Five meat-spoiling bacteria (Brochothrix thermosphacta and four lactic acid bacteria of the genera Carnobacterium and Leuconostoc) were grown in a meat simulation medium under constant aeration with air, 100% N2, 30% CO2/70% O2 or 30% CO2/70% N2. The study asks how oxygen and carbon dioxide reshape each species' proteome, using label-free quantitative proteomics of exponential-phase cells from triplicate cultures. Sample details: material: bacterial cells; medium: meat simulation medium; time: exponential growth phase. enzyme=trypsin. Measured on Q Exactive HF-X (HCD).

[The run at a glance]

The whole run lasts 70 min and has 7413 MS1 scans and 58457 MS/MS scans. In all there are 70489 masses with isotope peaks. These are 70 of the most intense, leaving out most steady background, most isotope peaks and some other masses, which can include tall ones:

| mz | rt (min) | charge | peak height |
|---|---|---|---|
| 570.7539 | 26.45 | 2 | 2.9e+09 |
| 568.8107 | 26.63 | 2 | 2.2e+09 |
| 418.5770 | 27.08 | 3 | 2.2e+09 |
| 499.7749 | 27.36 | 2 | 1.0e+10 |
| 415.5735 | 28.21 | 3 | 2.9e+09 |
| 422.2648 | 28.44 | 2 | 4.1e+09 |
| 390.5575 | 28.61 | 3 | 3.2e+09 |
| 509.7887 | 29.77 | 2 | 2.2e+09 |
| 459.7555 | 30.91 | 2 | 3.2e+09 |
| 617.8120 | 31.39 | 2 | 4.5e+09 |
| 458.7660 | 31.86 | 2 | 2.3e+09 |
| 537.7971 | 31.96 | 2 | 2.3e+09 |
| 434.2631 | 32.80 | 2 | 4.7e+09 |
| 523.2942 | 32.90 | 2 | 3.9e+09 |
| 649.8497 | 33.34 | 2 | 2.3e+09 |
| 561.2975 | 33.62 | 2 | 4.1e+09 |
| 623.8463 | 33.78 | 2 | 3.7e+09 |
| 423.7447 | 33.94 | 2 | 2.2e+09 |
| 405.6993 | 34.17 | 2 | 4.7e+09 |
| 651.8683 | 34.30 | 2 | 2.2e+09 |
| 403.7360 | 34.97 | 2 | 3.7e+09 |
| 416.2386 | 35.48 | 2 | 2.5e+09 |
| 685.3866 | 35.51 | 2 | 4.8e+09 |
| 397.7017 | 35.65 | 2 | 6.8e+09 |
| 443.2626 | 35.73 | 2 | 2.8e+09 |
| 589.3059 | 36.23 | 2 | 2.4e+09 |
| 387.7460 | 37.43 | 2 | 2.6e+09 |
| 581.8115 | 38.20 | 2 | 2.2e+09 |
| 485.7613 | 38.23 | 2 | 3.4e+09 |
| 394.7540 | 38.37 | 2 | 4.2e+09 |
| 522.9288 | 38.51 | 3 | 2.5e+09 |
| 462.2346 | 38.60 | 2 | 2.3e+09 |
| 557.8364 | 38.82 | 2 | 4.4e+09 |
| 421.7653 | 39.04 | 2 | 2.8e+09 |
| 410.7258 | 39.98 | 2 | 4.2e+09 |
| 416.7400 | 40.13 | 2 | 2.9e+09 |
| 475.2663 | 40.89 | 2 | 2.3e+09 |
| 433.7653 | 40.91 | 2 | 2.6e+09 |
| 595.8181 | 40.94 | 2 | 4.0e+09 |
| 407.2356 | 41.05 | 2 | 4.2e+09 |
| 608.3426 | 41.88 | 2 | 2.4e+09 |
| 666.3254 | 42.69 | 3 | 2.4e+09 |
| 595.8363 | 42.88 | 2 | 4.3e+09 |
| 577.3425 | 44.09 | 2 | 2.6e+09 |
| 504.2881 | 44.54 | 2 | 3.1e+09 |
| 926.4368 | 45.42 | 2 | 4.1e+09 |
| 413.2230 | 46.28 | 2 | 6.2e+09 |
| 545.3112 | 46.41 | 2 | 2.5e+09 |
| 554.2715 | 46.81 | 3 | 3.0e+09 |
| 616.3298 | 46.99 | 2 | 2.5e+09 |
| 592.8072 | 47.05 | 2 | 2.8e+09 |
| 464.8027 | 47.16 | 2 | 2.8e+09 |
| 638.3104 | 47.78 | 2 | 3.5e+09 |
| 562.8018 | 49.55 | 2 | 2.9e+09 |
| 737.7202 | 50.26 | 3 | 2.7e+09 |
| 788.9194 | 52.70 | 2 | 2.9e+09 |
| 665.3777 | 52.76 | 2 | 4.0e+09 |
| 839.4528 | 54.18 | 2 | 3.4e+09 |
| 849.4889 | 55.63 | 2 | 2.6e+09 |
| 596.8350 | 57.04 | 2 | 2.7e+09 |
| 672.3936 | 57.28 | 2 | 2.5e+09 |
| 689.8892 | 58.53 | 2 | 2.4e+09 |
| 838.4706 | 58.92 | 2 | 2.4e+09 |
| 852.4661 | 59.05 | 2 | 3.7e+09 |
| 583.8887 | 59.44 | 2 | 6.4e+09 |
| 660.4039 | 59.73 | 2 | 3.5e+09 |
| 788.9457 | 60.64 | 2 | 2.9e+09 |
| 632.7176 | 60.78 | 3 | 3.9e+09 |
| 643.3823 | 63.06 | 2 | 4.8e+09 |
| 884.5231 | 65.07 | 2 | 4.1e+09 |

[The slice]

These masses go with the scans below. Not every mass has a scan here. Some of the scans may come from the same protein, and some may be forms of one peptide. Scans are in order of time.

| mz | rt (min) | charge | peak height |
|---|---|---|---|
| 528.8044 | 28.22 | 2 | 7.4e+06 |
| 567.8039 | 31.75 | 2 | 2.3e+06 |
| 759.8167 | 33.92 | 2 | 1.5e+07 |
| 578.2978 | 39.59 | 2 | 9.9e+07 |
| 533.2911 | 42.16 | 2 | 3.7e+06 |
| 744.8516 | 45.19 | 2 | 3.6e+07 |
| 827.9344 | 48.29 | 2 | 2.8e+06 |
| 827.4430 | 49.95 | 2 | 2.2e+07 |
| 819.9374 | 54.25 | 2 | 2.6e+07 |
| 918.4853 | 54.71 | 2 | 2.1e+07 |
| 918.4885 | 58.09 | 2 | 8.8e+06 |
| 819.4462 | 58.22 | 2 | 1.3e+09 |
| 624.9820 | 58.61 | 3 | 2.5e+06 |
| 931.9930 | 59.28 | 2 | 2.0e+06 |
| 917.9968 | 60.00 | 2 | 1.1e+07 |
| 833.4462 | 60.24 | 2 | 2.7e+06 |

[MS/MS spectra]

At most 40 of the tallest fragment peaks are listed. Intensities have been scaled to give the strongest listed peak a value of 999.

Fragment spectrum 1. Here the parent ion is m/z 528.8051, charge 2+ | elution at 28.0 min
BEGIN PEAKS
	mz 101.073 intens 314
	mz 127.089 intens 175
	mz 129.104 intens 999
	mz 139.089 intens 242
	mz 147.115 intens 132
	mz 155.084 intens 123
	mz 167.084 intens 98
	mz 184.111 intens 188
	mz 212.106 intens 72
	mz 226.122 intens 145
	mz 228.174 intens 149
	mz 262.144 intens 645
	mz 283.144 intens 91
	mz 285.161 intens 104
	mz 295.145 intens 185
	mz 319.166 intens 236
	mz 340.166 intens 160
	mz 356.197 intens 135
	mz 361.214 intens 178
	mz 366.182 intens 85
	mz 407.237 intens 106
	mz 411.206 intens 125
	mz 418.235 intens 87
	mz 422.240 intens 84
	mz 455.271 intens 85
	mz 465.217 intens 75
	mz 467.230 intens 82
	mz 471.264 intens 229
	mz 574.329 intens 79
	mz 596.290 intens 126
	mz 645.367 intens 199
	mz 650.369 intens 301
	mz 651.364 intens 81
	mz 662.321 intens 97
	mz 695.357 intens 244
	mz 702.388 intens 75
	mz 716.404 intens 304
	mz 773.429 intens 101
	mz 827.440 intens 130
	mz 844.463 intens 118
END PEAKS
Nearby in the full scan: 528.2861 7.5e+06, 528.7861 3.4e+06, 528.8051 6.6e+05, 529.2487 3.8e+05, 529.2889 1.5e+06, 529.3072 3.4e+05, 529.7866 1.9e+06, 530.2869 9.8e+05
Fragment annotation:
147.12	y1
407.24	y3
650.37	b6
Sequences that fit:
1. AVRPPEPYK (0.90)

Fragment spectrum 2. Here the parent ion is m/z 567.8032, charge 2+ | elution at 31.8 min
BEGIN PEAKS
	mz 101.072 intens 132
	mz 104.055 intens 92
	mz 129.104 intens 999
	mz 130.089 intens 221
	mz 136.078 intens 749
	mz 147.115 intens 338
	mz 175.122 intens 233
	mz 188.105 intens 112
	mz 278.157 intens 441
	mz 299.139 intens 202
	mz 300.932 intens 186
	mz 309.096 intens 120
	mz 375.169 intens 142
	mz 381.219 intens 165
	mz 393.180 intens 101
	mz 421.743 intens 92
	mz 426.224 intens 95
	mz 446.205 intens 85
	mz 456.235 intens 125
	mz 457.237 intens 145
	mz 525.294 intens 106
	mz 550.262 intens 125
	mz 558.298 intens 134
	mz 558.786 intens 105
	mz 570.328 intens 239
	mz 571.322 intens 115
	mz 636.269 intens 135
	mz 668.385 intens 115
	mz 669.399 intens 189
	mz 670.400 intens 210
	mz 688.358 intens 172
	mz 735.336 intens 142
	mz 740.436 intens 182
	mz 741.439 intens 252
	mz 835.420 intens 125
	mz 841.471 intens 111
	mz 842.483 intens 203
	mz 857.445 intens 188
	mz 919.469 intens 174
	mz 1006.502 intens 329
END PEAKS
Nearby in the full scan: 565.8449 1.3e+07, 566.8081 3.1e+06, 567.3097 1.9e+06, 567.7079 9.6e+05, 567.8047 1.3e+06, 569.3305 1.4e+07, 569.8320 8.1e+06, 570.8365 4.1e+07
Fragment annotation:
147.12	y1
278.16	y2
393.18	y3
636.27	y6
735.34	y7
919.47	y9
1006.50	y10
857.45	b9
129.10	y1-H2O
130.09	y1-NH3
375.17	y3-H2O
558.79	parent-H2O++
104.06	immonium M
Sequences that fit:
1. KSALVS[Formyl]AGDMK (0.85)
2. other (0.15)

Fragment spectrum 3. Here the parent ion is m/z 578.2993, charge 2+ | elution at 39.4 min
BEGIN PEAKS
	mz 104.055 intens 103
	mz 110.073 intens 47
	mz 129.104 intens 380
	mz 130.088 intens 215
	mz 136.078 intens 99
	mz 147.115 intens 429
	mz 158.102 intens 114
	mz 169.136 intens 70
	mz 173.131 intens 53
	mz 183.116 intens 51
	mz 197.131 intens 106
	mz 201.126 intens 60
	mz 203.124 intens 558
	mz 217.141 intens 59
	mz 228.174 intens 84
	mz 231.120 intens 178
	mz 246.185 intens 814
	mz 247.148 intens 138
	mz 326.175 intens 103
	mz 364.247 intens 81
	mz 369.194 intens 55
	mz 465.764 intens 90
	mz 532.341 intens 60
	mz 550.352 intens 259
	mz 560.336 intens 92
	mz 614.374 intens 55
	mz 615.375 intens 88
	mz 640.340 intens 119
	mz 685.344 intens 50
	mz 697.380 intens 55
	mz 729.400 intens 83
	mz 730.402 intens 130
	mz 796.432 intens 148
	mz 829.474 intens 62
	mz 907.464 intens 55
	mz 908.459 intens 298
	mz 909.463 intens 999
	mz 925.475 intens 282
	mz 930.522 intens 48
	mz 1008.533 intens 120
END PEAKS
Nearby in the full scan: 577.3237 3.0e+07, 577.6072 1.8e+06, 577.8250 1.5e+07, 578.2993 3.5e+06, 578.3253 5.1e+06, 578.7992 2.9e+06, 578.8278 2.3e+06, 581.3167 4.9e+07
Fragment annotation:
147.12	y1
640.34	y6
796.43	y8
925.48	y9
231.12	b2
129.10	y1-H2O
130.09	y1-NH3
907.46	y9-H2O
203.12	a2
104.06	immonium M
Sequences that fit:
1. MVEGVSTGFTK (0.90)

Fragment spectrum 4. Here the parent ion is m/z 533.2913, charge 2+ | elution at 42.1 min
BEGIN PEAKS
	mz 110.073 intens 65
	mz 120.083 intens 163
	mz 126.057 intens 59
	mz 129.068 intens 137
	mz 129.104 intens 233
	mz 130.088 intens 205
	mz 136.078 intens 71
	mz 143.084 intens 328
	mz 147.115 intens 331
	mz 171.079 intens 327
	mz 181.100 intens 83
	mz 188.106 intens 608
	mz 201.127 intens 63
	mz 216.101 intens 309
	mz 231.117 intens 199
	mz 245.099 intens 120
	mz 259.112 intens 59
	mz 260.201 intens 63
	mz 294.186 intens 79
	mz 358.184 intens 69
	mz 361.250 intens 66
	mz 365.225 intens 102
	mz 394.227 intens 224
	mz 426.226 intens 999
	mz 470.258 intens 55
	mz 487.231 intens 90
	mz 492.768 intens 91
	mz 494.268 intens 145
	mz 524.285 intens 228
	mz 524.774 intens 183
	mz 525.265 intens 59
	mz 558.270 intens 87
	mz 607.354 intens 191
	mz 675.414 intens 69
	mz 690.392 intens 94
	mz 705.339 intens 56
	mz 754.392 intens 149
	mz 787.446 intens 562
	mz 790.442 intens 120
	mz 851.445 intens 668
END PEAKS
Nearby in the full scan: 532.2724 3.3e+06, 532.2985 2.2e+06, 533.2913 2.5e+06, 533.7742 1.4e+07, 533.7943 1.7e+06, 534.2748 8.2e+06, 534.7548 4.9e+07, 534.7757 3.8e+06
Fragment annotation:
147.12	y1
260.20	y2
361.25	y3
675.41	y6
790.44	y7
129.10	y1-H2O
130.09	y1-NH3
259.11	b2-NH3
524.29	parent-H2O++
524.77	parent-NH3++
120.08	immonium F
Sequences that fit:
1. QFDSNLTIK (0.95)

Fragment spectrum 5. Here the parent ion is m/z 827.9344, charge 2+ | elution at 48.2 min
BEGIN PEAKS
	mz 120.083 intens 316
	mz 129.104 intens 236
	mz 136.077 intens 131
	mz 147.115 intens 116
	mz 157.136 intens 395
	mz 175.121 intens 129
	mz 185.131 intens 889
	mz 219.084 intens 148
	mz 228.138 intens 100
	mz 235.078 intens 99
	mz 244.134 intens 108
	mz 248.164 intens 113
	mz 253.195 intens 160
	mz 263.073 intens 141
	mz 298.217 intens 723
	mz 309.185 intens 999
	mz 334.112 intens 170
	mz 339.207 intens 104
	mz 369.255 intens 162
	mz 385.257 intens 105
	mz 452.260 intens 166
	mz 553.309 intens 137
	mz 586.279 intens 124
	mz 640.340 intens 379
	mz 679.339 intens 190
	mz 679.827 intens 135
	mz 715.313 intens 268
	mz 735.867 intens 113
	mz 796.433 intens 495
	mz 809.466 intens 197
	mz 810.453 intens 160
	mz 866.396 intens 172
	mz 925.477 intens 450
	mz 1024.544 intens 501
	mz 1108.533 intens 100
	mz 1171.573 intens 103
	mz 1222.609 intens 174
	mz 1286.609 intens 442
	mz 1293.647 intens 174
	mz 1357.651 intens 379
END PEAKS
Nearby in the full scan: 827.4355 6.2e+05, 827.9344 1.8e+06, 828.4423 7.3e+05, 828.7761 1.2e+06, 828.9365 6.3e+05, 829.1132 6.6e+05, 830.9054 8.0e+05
Against scan 3, the neutral mass is about 499.27 Da heavier. Recurring here: scan 3's y1, y6, y8 and y9.
Fragment annotation:
147.12	y1
248.16	y2
452.26	y4
553.31	y5
640.34	y6
796.43	y8
925.48	y9
1024.54	y10
1171.57	y11
1286.61	y12
1357.65	y13
735.87	y14++
185.13	b2
298.22	b3
369.26	b4
129.10	y1-H2O
1222.61	y12-CH4SO
1293.65	y13-CH4SO
157.14	a2
235.08	int(N[Deamidated]M[Oxidation]-CO)
244.13	int(GVS)
263.07	int(N[Deamidated]M[Oxidation])
334.11	int(AN[Deamidated]M[Oxidation])
120.08	immonium F
Sequences that fit:
1. ALIAN[Deamidated]M[Oxidation]VEGVSTGFTK (0.99)

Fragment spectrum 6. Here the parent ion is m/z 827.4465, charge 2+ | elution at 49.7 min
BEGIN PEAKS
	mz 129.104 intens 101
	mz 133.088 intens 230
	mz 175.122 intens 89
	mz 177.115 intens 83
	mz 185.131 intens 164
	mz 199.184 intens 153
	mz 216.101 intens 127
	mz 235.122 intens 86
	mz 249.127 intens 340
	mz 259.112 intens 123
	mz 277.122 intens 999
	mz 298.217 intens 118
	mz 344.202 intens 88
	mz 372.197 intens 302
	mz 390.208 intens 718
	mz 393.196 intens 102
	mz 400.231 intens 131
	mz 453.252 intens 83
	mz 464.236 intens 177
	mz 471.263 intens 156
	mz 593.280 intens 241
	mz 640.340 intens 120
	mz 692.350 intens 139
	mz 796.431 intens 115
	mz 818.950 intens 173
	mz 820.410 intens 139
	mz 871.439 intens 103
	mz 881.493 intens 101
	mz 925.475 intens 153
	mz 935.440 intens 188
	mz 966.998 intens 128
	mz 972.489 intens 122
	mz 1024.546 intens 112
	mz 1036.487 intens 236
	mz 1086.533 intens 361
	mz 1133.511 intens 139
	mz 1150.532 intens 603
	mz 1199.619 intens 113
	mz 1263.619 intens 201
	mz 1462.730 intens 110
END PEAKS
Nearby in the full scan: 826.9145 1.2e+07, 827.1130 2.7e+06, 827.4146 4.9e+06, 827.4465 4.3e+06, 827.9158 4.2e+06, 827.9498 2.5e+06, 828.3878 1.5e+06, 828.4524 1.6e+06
Against scan 5, this peptide measures about 0.98 Da lighter. The peaks in common include scan 5's b2, b3, y6, y8, y9 and y10.
Fragment annotation:
640.34	y6
796.43	y8
925.48	y9
1024.55	y10
185.13	b2
298.22	b3
129.10	y1-H2O
390.21	y8-NH3++
Sequences that fit:
1. ALIANM[Oxidation]VEGVSTGFTK (0.90)
Probably co-isolated: EFLINTDQVEAAM[Oxidation]R (2+, m/z 826.91): y1 175.12, b2 277.12, y3 393.20, y4 464.24, y5 593.28, y6 692.35, y7 820.41, y8 935.44, y9 1036.49, y10 1150.53, y11 1263.62

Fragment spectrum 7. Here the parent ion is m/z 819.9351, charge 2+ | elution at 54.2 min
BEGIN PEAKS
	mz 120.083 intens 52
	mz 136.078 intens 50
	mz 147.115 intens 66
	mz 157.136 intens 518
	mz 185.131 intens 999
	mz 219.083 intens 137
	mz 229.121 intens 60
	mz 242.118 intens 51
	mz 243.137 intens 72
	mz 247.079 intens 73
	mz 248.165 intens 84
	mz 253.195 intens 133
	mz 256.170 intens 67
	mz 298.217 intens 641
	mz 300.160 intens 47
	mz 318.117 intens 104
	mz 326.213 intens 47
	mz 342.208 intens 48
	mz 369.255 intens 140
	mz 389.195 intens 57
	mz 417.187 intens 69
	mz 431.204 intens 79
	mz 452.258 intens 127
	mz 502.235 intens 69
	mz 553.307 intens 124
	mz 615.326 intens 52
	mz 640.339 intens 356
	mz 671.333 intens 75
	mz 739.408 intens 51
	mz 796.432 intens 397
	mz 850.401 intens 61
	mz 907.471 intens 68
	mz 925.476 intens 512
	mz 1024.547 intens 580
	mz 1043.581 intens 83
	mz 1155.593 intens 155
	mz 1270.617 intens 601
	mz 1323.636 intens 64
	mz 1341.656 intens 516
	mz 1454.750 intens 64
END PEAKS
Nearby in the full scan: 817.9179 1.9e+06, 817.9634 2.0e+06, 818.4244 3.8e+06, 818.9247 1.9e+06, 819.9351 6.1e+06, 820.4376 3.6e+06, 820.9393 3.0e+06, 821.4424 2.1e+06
Against scan 5, this peptide measures about 16.00 Da lighter. Shared peaks include scan 5's y1, y2, y4, y5, y6, y8, y9 and y10. Moved by the same mass: scan 5's y11 to 1155.59, y12 to 1270.62, y13 to 1341.66.
Fragment annotation:
147.12	y1
248.17	y2
452.26	y4
553.31	y5
640.34	y6
739.41	y7
796.43	y8
925.48	y9
1024.55	y10
1155.59	y11
1270.62	y12
1341.66	y13
671.33	y13++
1454.75	y14
185.13	b2
298.22	b3
369.26	b4
615.33	b6
907.47	y9-H2O
1323.64	y13-H2O
157.14	a2
219.08	int(N[Deamidated]M-CO)
229.12	int(VE)
247.08	int(N[Deamidated]M)
300.16	int(IAN[Deamidated])
318.12	int(AN[Deamidated]M)
417.19	int(AN[Deamidated]MV)
431.20	int(IAN[Deamidated]M)
120.08	immonium F
Sequences that fit:
1. ALIAN[Deamidated]MVEGVSTGFTK (0.99)

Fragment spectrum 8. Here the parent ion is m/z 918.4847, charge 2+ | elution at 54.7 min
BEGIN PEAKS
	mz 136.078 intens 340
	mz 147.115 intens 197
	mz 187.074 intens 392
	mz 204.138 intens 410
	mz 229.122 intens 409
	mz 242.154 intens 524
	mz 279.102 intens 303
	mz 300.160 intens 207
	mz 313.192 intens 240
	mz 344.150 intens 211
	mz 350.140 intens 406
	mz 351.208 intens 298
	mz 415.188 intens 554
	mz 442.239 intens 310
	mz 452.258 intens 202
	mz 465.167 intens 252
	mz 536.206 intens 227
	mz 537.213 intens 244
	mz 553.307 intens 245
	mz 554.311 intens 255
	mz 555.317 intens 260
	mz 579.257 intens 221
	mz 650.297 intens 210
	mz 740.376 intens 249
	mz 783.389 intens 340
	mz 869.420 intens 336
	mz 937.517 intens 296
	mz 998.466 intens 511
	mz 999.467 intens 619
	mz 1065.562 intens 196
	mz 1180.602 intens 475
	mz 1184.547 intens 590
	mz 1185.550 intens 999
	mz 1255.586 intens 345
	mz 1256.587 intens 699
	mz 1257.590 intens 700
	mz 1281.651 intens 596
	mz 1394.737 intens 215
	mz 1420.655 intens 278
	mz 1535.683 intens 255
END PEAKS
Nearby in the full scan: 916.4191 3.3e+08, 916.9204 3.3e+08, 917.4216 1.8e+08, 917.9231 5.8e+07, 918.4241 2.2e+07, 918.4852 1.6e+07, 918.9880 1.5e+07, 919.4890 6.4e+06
Fragment annotation:
147.12	y1
937.52	y8
1180.60	y10
1281.65	y11
1394.74	y12
242.15	b3
313.19	b4
442.24	b5
555.32	b6
350.14	int(FDS)
Sequences that fit:
1. GALAELTN[Deamidated]QFDSNLTIK (0.95)

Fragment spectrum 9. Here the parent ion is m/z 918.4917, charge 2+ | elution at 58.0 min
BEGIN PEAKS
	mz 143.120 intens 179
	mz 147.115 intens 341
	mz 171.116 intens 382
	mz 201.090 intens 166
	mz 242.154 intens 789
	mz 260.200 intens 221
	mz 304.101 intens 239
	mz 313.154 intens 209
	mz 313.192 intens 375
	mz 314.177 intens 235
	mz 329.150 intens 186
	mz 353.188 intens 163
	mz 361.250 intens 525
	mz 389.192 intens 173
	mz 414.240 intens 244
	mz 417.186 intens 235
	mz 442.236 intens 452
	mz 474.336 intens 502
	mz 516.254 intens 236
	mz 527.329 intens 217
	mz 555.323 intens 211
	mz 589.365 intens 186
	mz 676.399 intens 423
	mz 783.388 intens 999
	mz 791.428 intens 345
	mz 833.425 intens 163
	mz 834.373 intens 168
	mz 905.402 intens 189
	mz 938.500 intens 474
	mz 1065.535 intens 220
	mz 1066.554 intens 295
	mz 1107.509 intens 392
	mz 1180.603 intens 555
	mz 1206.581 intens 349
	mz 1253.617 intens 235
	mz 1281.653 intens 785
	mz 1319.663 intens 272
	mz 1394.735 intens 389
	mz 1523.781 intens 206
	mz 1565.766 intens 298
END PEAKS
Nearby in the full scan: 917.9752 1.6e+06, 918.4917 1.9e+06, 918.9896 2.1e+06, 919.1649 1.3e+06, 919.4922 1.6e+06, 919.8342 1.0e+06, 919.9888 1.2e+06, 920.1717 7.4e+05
The same precursor as scan 8, but 3 min later. A modification may sit on another residue here, which would move the fragments between the two sites. Shared peaks include that scan's b3, b4, b5, b6, y1, y10, y11 and y12.
Fragment annotation:
147.12	y1
260.20	y2
361.25	y3
474.34	y4
589.37	y5
676.40	y6
791.43	y7
938.50	y8
1066.55	y9
1180.60	y10
1281.65	y11
1394.74	y12
1523.78	y13
242.15	b3
313.19	b4
442.24	b5
555.32	b6
414.24	a5
527.33	a6
201.09	int(AE)
314.18	int(LAE)
Sequences that fit:
1. GALAELTNQFDSN[Deamidated]LTIK (0.98)

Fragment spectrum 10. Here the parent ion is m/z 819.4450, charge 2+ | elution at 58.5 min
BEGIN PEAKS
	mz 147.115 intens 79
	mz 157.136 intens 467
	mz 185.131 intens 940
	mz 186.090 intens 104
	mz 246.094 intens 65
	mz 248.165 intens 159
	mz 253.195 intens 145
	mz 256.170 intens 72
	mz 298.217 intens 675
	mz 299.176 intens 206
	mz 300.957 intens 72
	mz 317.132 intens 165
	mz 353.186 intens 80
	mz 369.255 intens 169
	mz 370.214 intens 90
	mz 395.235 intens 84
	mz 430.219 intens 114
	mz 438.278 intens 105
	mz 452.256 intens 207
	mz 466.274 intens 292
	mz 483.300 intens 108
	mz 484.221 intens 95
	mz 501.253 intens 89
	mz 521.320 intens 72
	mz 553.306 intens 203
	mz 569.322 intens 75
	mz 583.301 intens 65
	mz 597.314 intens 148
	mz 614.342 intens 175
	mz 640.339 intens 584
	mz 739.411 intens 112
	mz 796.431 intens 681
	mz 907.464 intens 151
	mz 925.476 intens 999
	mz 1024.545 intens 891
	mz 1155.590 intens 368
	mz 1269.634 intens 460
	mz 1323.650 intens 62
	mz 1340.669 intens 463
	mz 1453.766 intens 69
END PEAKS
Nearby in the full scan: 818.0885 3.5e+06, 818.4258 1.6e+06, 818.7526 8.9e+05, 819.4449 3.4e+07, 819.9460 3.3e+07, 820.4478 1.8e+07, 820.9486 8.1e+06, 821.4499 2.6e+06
Against scan 7, the neutral mass is about 0.98 Da lighter. Shared peaks include that scan's y4, y5, y6, y7, y8, y9, y10 and y11. Moved by the same mass: that scan's b6 to 614.34, y12 to 1269.63, y13 to 1340.67, y14 to 1453.77.
Fragment annotation:
147.12	y1
248.17	y2
395.24	y3
452.26	y4
553.31	y5
640.34	y6
739.41	y7
796.43	y8
925.48	y9
1024.55	y10
1155.59	y11
1269.63	y12
1340.67	y13
1453.77	y14
185.13	b2
298.22	b3
369.26	b4
483.30	b5
614.34	b6
907.46	y9-H2O
1323.65	y13-NH3
466.27	b5-NH3
597.31	b6-NH3
157.14	a2
186.09	int(AN)
246.09	int(NM)
299.18	int(IAN)
317.13	int(ANM)
430.22	int(IANM)
Sequences that fit:
1. ALIANMVEGVSTGFTK (0.99)

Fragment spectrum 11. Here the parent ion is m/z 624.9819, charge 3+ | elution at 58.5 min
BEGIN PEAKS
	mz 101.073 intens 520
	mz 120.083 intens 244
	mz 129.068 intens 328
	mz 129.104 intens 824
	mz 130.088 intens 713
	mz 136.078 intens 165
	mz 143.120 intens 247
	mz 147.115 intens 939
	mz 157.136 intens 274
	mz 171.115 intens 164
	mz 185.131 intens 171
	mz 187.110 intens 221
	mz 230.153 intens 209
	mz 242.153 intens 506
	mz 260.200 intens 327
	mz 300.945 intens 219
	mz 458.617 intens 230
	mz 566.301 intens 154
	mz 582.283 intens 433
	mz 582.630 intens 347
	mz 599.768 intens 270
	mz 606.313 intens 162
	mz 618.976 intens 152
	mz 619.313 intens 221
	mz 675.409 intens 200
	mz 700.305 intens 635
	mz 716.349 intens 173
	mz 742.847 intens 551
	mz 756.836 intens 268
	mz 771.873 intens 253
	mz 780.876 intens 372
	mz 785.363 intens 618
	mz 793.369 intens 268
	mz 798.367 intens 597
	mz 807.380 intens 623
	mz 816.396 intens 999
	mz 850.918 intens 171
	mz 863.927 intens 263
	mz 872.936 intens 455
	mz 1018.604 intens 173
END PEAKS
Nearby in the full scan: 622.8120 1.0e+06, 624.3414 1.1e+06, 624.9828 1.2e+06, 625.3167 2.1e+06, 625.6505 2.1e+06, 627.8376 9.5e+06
Fragment annotation:
147.12	y1
260.20	y2
675.41	y6
716.35	y12++
780.88	y13++
816.40	y14++
872.94	y15++
129.07	b2
242.15	b3
129.10	y1-H2O
130.09	y1-NH3
771.87	y13-H2O++
863.93	y15-H2O++
101.07	a2
618.98	parent-H2O+++
157.14	int(AL-CO)
185.13	int(AL)
120.08	immonium F
619.31	parent-H2O+++ M+1
Sequences that fit:
1. GALAELTNQFDSNLTIK + a calcium ion in place of two protons (+37.947 Da) (site open) (0.40)
2. other (0.60)

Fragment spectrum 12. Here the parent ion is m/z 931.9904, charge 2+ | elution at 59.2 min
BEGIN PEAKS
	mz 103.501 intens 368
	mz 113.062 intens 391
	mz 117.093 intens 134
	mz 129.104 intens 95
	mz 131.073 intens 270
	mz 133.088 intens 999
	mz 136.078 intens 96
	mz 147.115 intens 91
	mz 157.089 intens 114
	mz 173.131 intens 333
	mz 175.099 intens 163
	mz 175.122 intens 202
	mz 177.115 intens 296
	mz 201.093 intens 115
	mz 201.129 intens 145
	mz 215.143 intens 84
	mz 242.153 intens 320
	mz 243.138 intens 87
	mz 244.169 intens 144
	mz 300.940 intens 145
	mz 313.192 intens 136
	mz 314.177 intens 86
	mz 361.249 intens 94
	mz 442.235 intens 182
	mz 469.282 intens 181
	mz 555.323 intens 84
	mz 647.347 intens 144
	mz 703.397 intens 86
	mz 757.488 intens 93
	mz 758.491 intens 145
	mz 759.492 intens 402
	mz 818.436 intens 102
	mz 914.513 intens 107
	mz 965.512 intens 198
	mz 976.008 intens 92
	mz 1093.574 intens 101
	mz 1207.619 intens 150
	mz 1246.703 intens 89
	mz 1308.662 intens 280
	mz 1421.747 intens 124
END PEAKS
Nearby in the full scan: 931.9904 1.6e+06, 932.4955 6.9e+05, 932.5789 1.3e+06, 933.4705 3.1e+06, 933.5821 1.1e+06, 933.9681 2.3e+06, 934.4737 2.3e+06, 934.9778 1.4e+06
Compared with scan 9, the neutral mass is about 27.00 Da heavier. Shared peaks include scan 9's b3, b4, b5, b6, y1 and y3. Moved by the same mass: scan 9's y7 to 818.44, y8 to 965.51, y9 to 1093.57, y10 to 1207.62, y11 to 1308.66.
Fragment annotation:
147.12	y1
361.25	y3
818.44	y7
965.51	y8
1093.57	y9
1207.62	y10
1308.66	y11
1421.75	y12
242.15	b3
313.19	b4
442.24	b5
555.32	b6
129.10	y1-H2O
314.18	int(LAE)
Sequences that fit:
1. GALAELTNQFDS[Formyl]NLTIK (0.85)
2. other (0.15)

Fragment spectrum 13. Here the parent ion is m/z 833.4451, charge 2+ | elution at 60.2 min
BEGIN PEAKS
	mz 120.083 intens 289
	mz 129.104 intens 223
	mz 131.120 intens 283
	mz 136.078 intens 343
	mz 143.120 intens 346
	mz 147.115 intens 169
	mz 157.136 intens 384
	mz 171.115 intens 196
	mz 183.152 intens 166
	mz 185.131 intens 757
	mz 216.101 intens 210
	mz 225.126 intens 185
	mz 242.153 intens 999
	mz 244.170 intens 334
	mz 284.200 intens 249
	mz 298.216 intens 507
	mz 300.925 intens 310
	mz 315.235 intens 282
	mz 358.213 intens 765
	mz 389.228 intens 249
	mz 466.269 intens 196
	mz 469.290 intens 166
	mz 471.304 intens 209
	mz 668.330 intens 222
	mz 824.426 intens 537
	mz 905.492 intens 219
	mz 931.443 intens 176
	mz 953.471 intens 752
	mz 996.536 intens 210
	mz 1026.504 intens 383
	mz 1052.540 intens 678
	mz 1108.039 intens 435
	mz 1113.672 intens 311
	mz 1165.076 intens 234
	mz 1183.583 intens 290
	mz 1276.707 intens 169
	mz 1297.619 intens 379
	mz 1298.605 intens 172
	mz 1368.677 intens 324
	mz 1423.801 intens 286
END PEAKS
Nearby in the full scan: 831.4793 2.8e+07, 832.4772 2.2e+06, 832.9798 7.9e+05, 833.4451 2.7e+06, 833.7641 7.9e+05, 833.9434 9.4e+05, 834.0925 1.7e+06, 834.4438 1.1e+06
Fragment annotation:
147.12	y1
668.33	y6
824.43	y8
953.47	y9
1052.54	y10
1183.58	y11
1297.62	y12
1368.68	y13
185.13	b2
298.22	b3
129.10	y1-H2O
466.27	b5-NH3
157.14	a2
120.08	immonium F
Sequences that fit:
1. ALIANMVEGVS[Formyl]TGFTK (0.45)
2. ALIANMVEGVSTGFT[Formyl]K (0.20)
3. ALIANMVEGVST[Formyl]GFTK (0.20)
4. other (0.15)

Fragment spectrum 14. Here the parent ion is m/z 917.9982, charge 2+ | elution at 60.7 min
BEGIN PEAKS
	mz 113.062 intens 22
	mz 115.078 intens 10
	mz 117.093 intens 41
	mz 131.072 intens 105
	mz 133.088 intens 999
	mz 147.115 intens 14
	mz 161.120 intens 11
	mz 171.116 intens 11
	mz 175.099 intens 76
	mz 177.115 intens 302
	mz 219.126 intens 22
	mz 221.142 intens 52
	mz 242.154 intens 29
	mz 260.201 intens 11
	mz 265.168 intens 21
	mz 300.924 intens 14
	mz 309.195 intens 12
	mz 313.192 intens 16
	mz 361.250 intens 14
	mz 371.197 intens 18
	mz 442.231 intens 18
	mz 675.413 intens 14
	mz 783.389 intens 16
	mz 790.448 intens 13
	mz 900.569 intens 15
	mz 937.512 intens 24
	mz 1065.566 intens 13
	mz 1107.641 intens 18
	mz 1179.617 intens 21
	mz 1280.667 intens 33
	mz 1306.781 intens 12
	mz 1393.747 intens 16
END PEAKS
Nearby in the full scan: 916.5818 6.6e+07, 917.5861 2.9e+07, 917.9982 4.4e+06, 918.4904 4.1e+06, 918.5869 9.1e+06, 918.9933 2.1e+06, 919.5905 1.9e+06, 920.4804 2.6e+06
Against scan 8, the neutral mass is about 0.97 Da lighter. Shared peaks include scan 8's b3, b4, y1 and y8. Shifted by that mass: scan 8's y10 to 1179.62, y11 to 1280.67, y12 to 1393.75.
Fragment annotation:
147.12	y1
260.20	y2
361.25	y3
675.41	y6
790.45	y7
937.51	y8
1065.57	y9
1179.62	y10
1280.67	y11
1393.75	y12
242.15	b3
313.19	b4
Sequences that fit:
1. GALAELTNQFDSNLTIK (0.90)

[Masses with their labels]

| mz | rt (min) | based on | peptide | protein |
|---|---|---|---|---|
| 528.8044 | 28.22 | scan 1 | AVRPPEPYK | rplF |
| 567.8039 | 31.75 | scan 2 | KSALVS[Formyl]AGDMK | rpmI |
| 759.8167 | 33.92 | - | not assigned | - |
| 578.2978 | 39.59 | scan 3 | MVEGVSTGFTK | rplF |
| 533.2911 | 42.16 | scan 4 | QFDSNLTIK | rplF |
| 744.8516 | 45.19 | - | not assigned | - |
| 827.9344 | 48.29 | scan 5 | ALIAN[Deamidated]M[Oxidation]VEGVSTGFTK | rplF |
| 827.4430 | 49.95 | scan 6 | ALIANM[Oxidation]VEGVSTGFTK | rplF |
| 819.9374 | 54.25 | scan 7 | ALIAN[Deamidated]MVEGVSTGFTK | rplF |
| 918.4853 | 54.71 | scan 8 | GALAELTN[Deamidated]QFDSNLTIK | rplF |
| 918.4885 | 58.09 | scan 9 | GALAELTNQFDSN[Deamidated]LTIK | rplF |
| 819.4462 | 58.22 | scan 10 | ALIANMVEGVSTGFTK | rplF |
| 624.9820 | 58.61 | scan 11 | GALAELTNQFDSNLTIK with a calcium ion in place of two protons (+37.947 Da); the site is not settled (only a guess) | rplF, if the peptide is right |
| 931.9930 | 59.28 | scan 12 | GALAELTNQFDS[Formyl]NLTIK | rplF |
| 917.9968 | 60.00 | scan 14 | GALAELTNQFDSNLTIK | rplF |
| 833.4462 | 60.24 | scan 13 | ALIANMVEGVS[Formyl]TGFTK (site uncertain) | rplF |

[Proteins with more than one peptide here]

- Scans 1, 3, 4, 5, 6, 7, 8, 9, 10, 12, 13 and 14: 5 peptides of Large ribosomal subunit protein uL6 (rplF, A0A1D2LJB4). These scans cover residues 29-45, 71-86 and 151-159 of its 179 residues. Scan 11 may belong here too.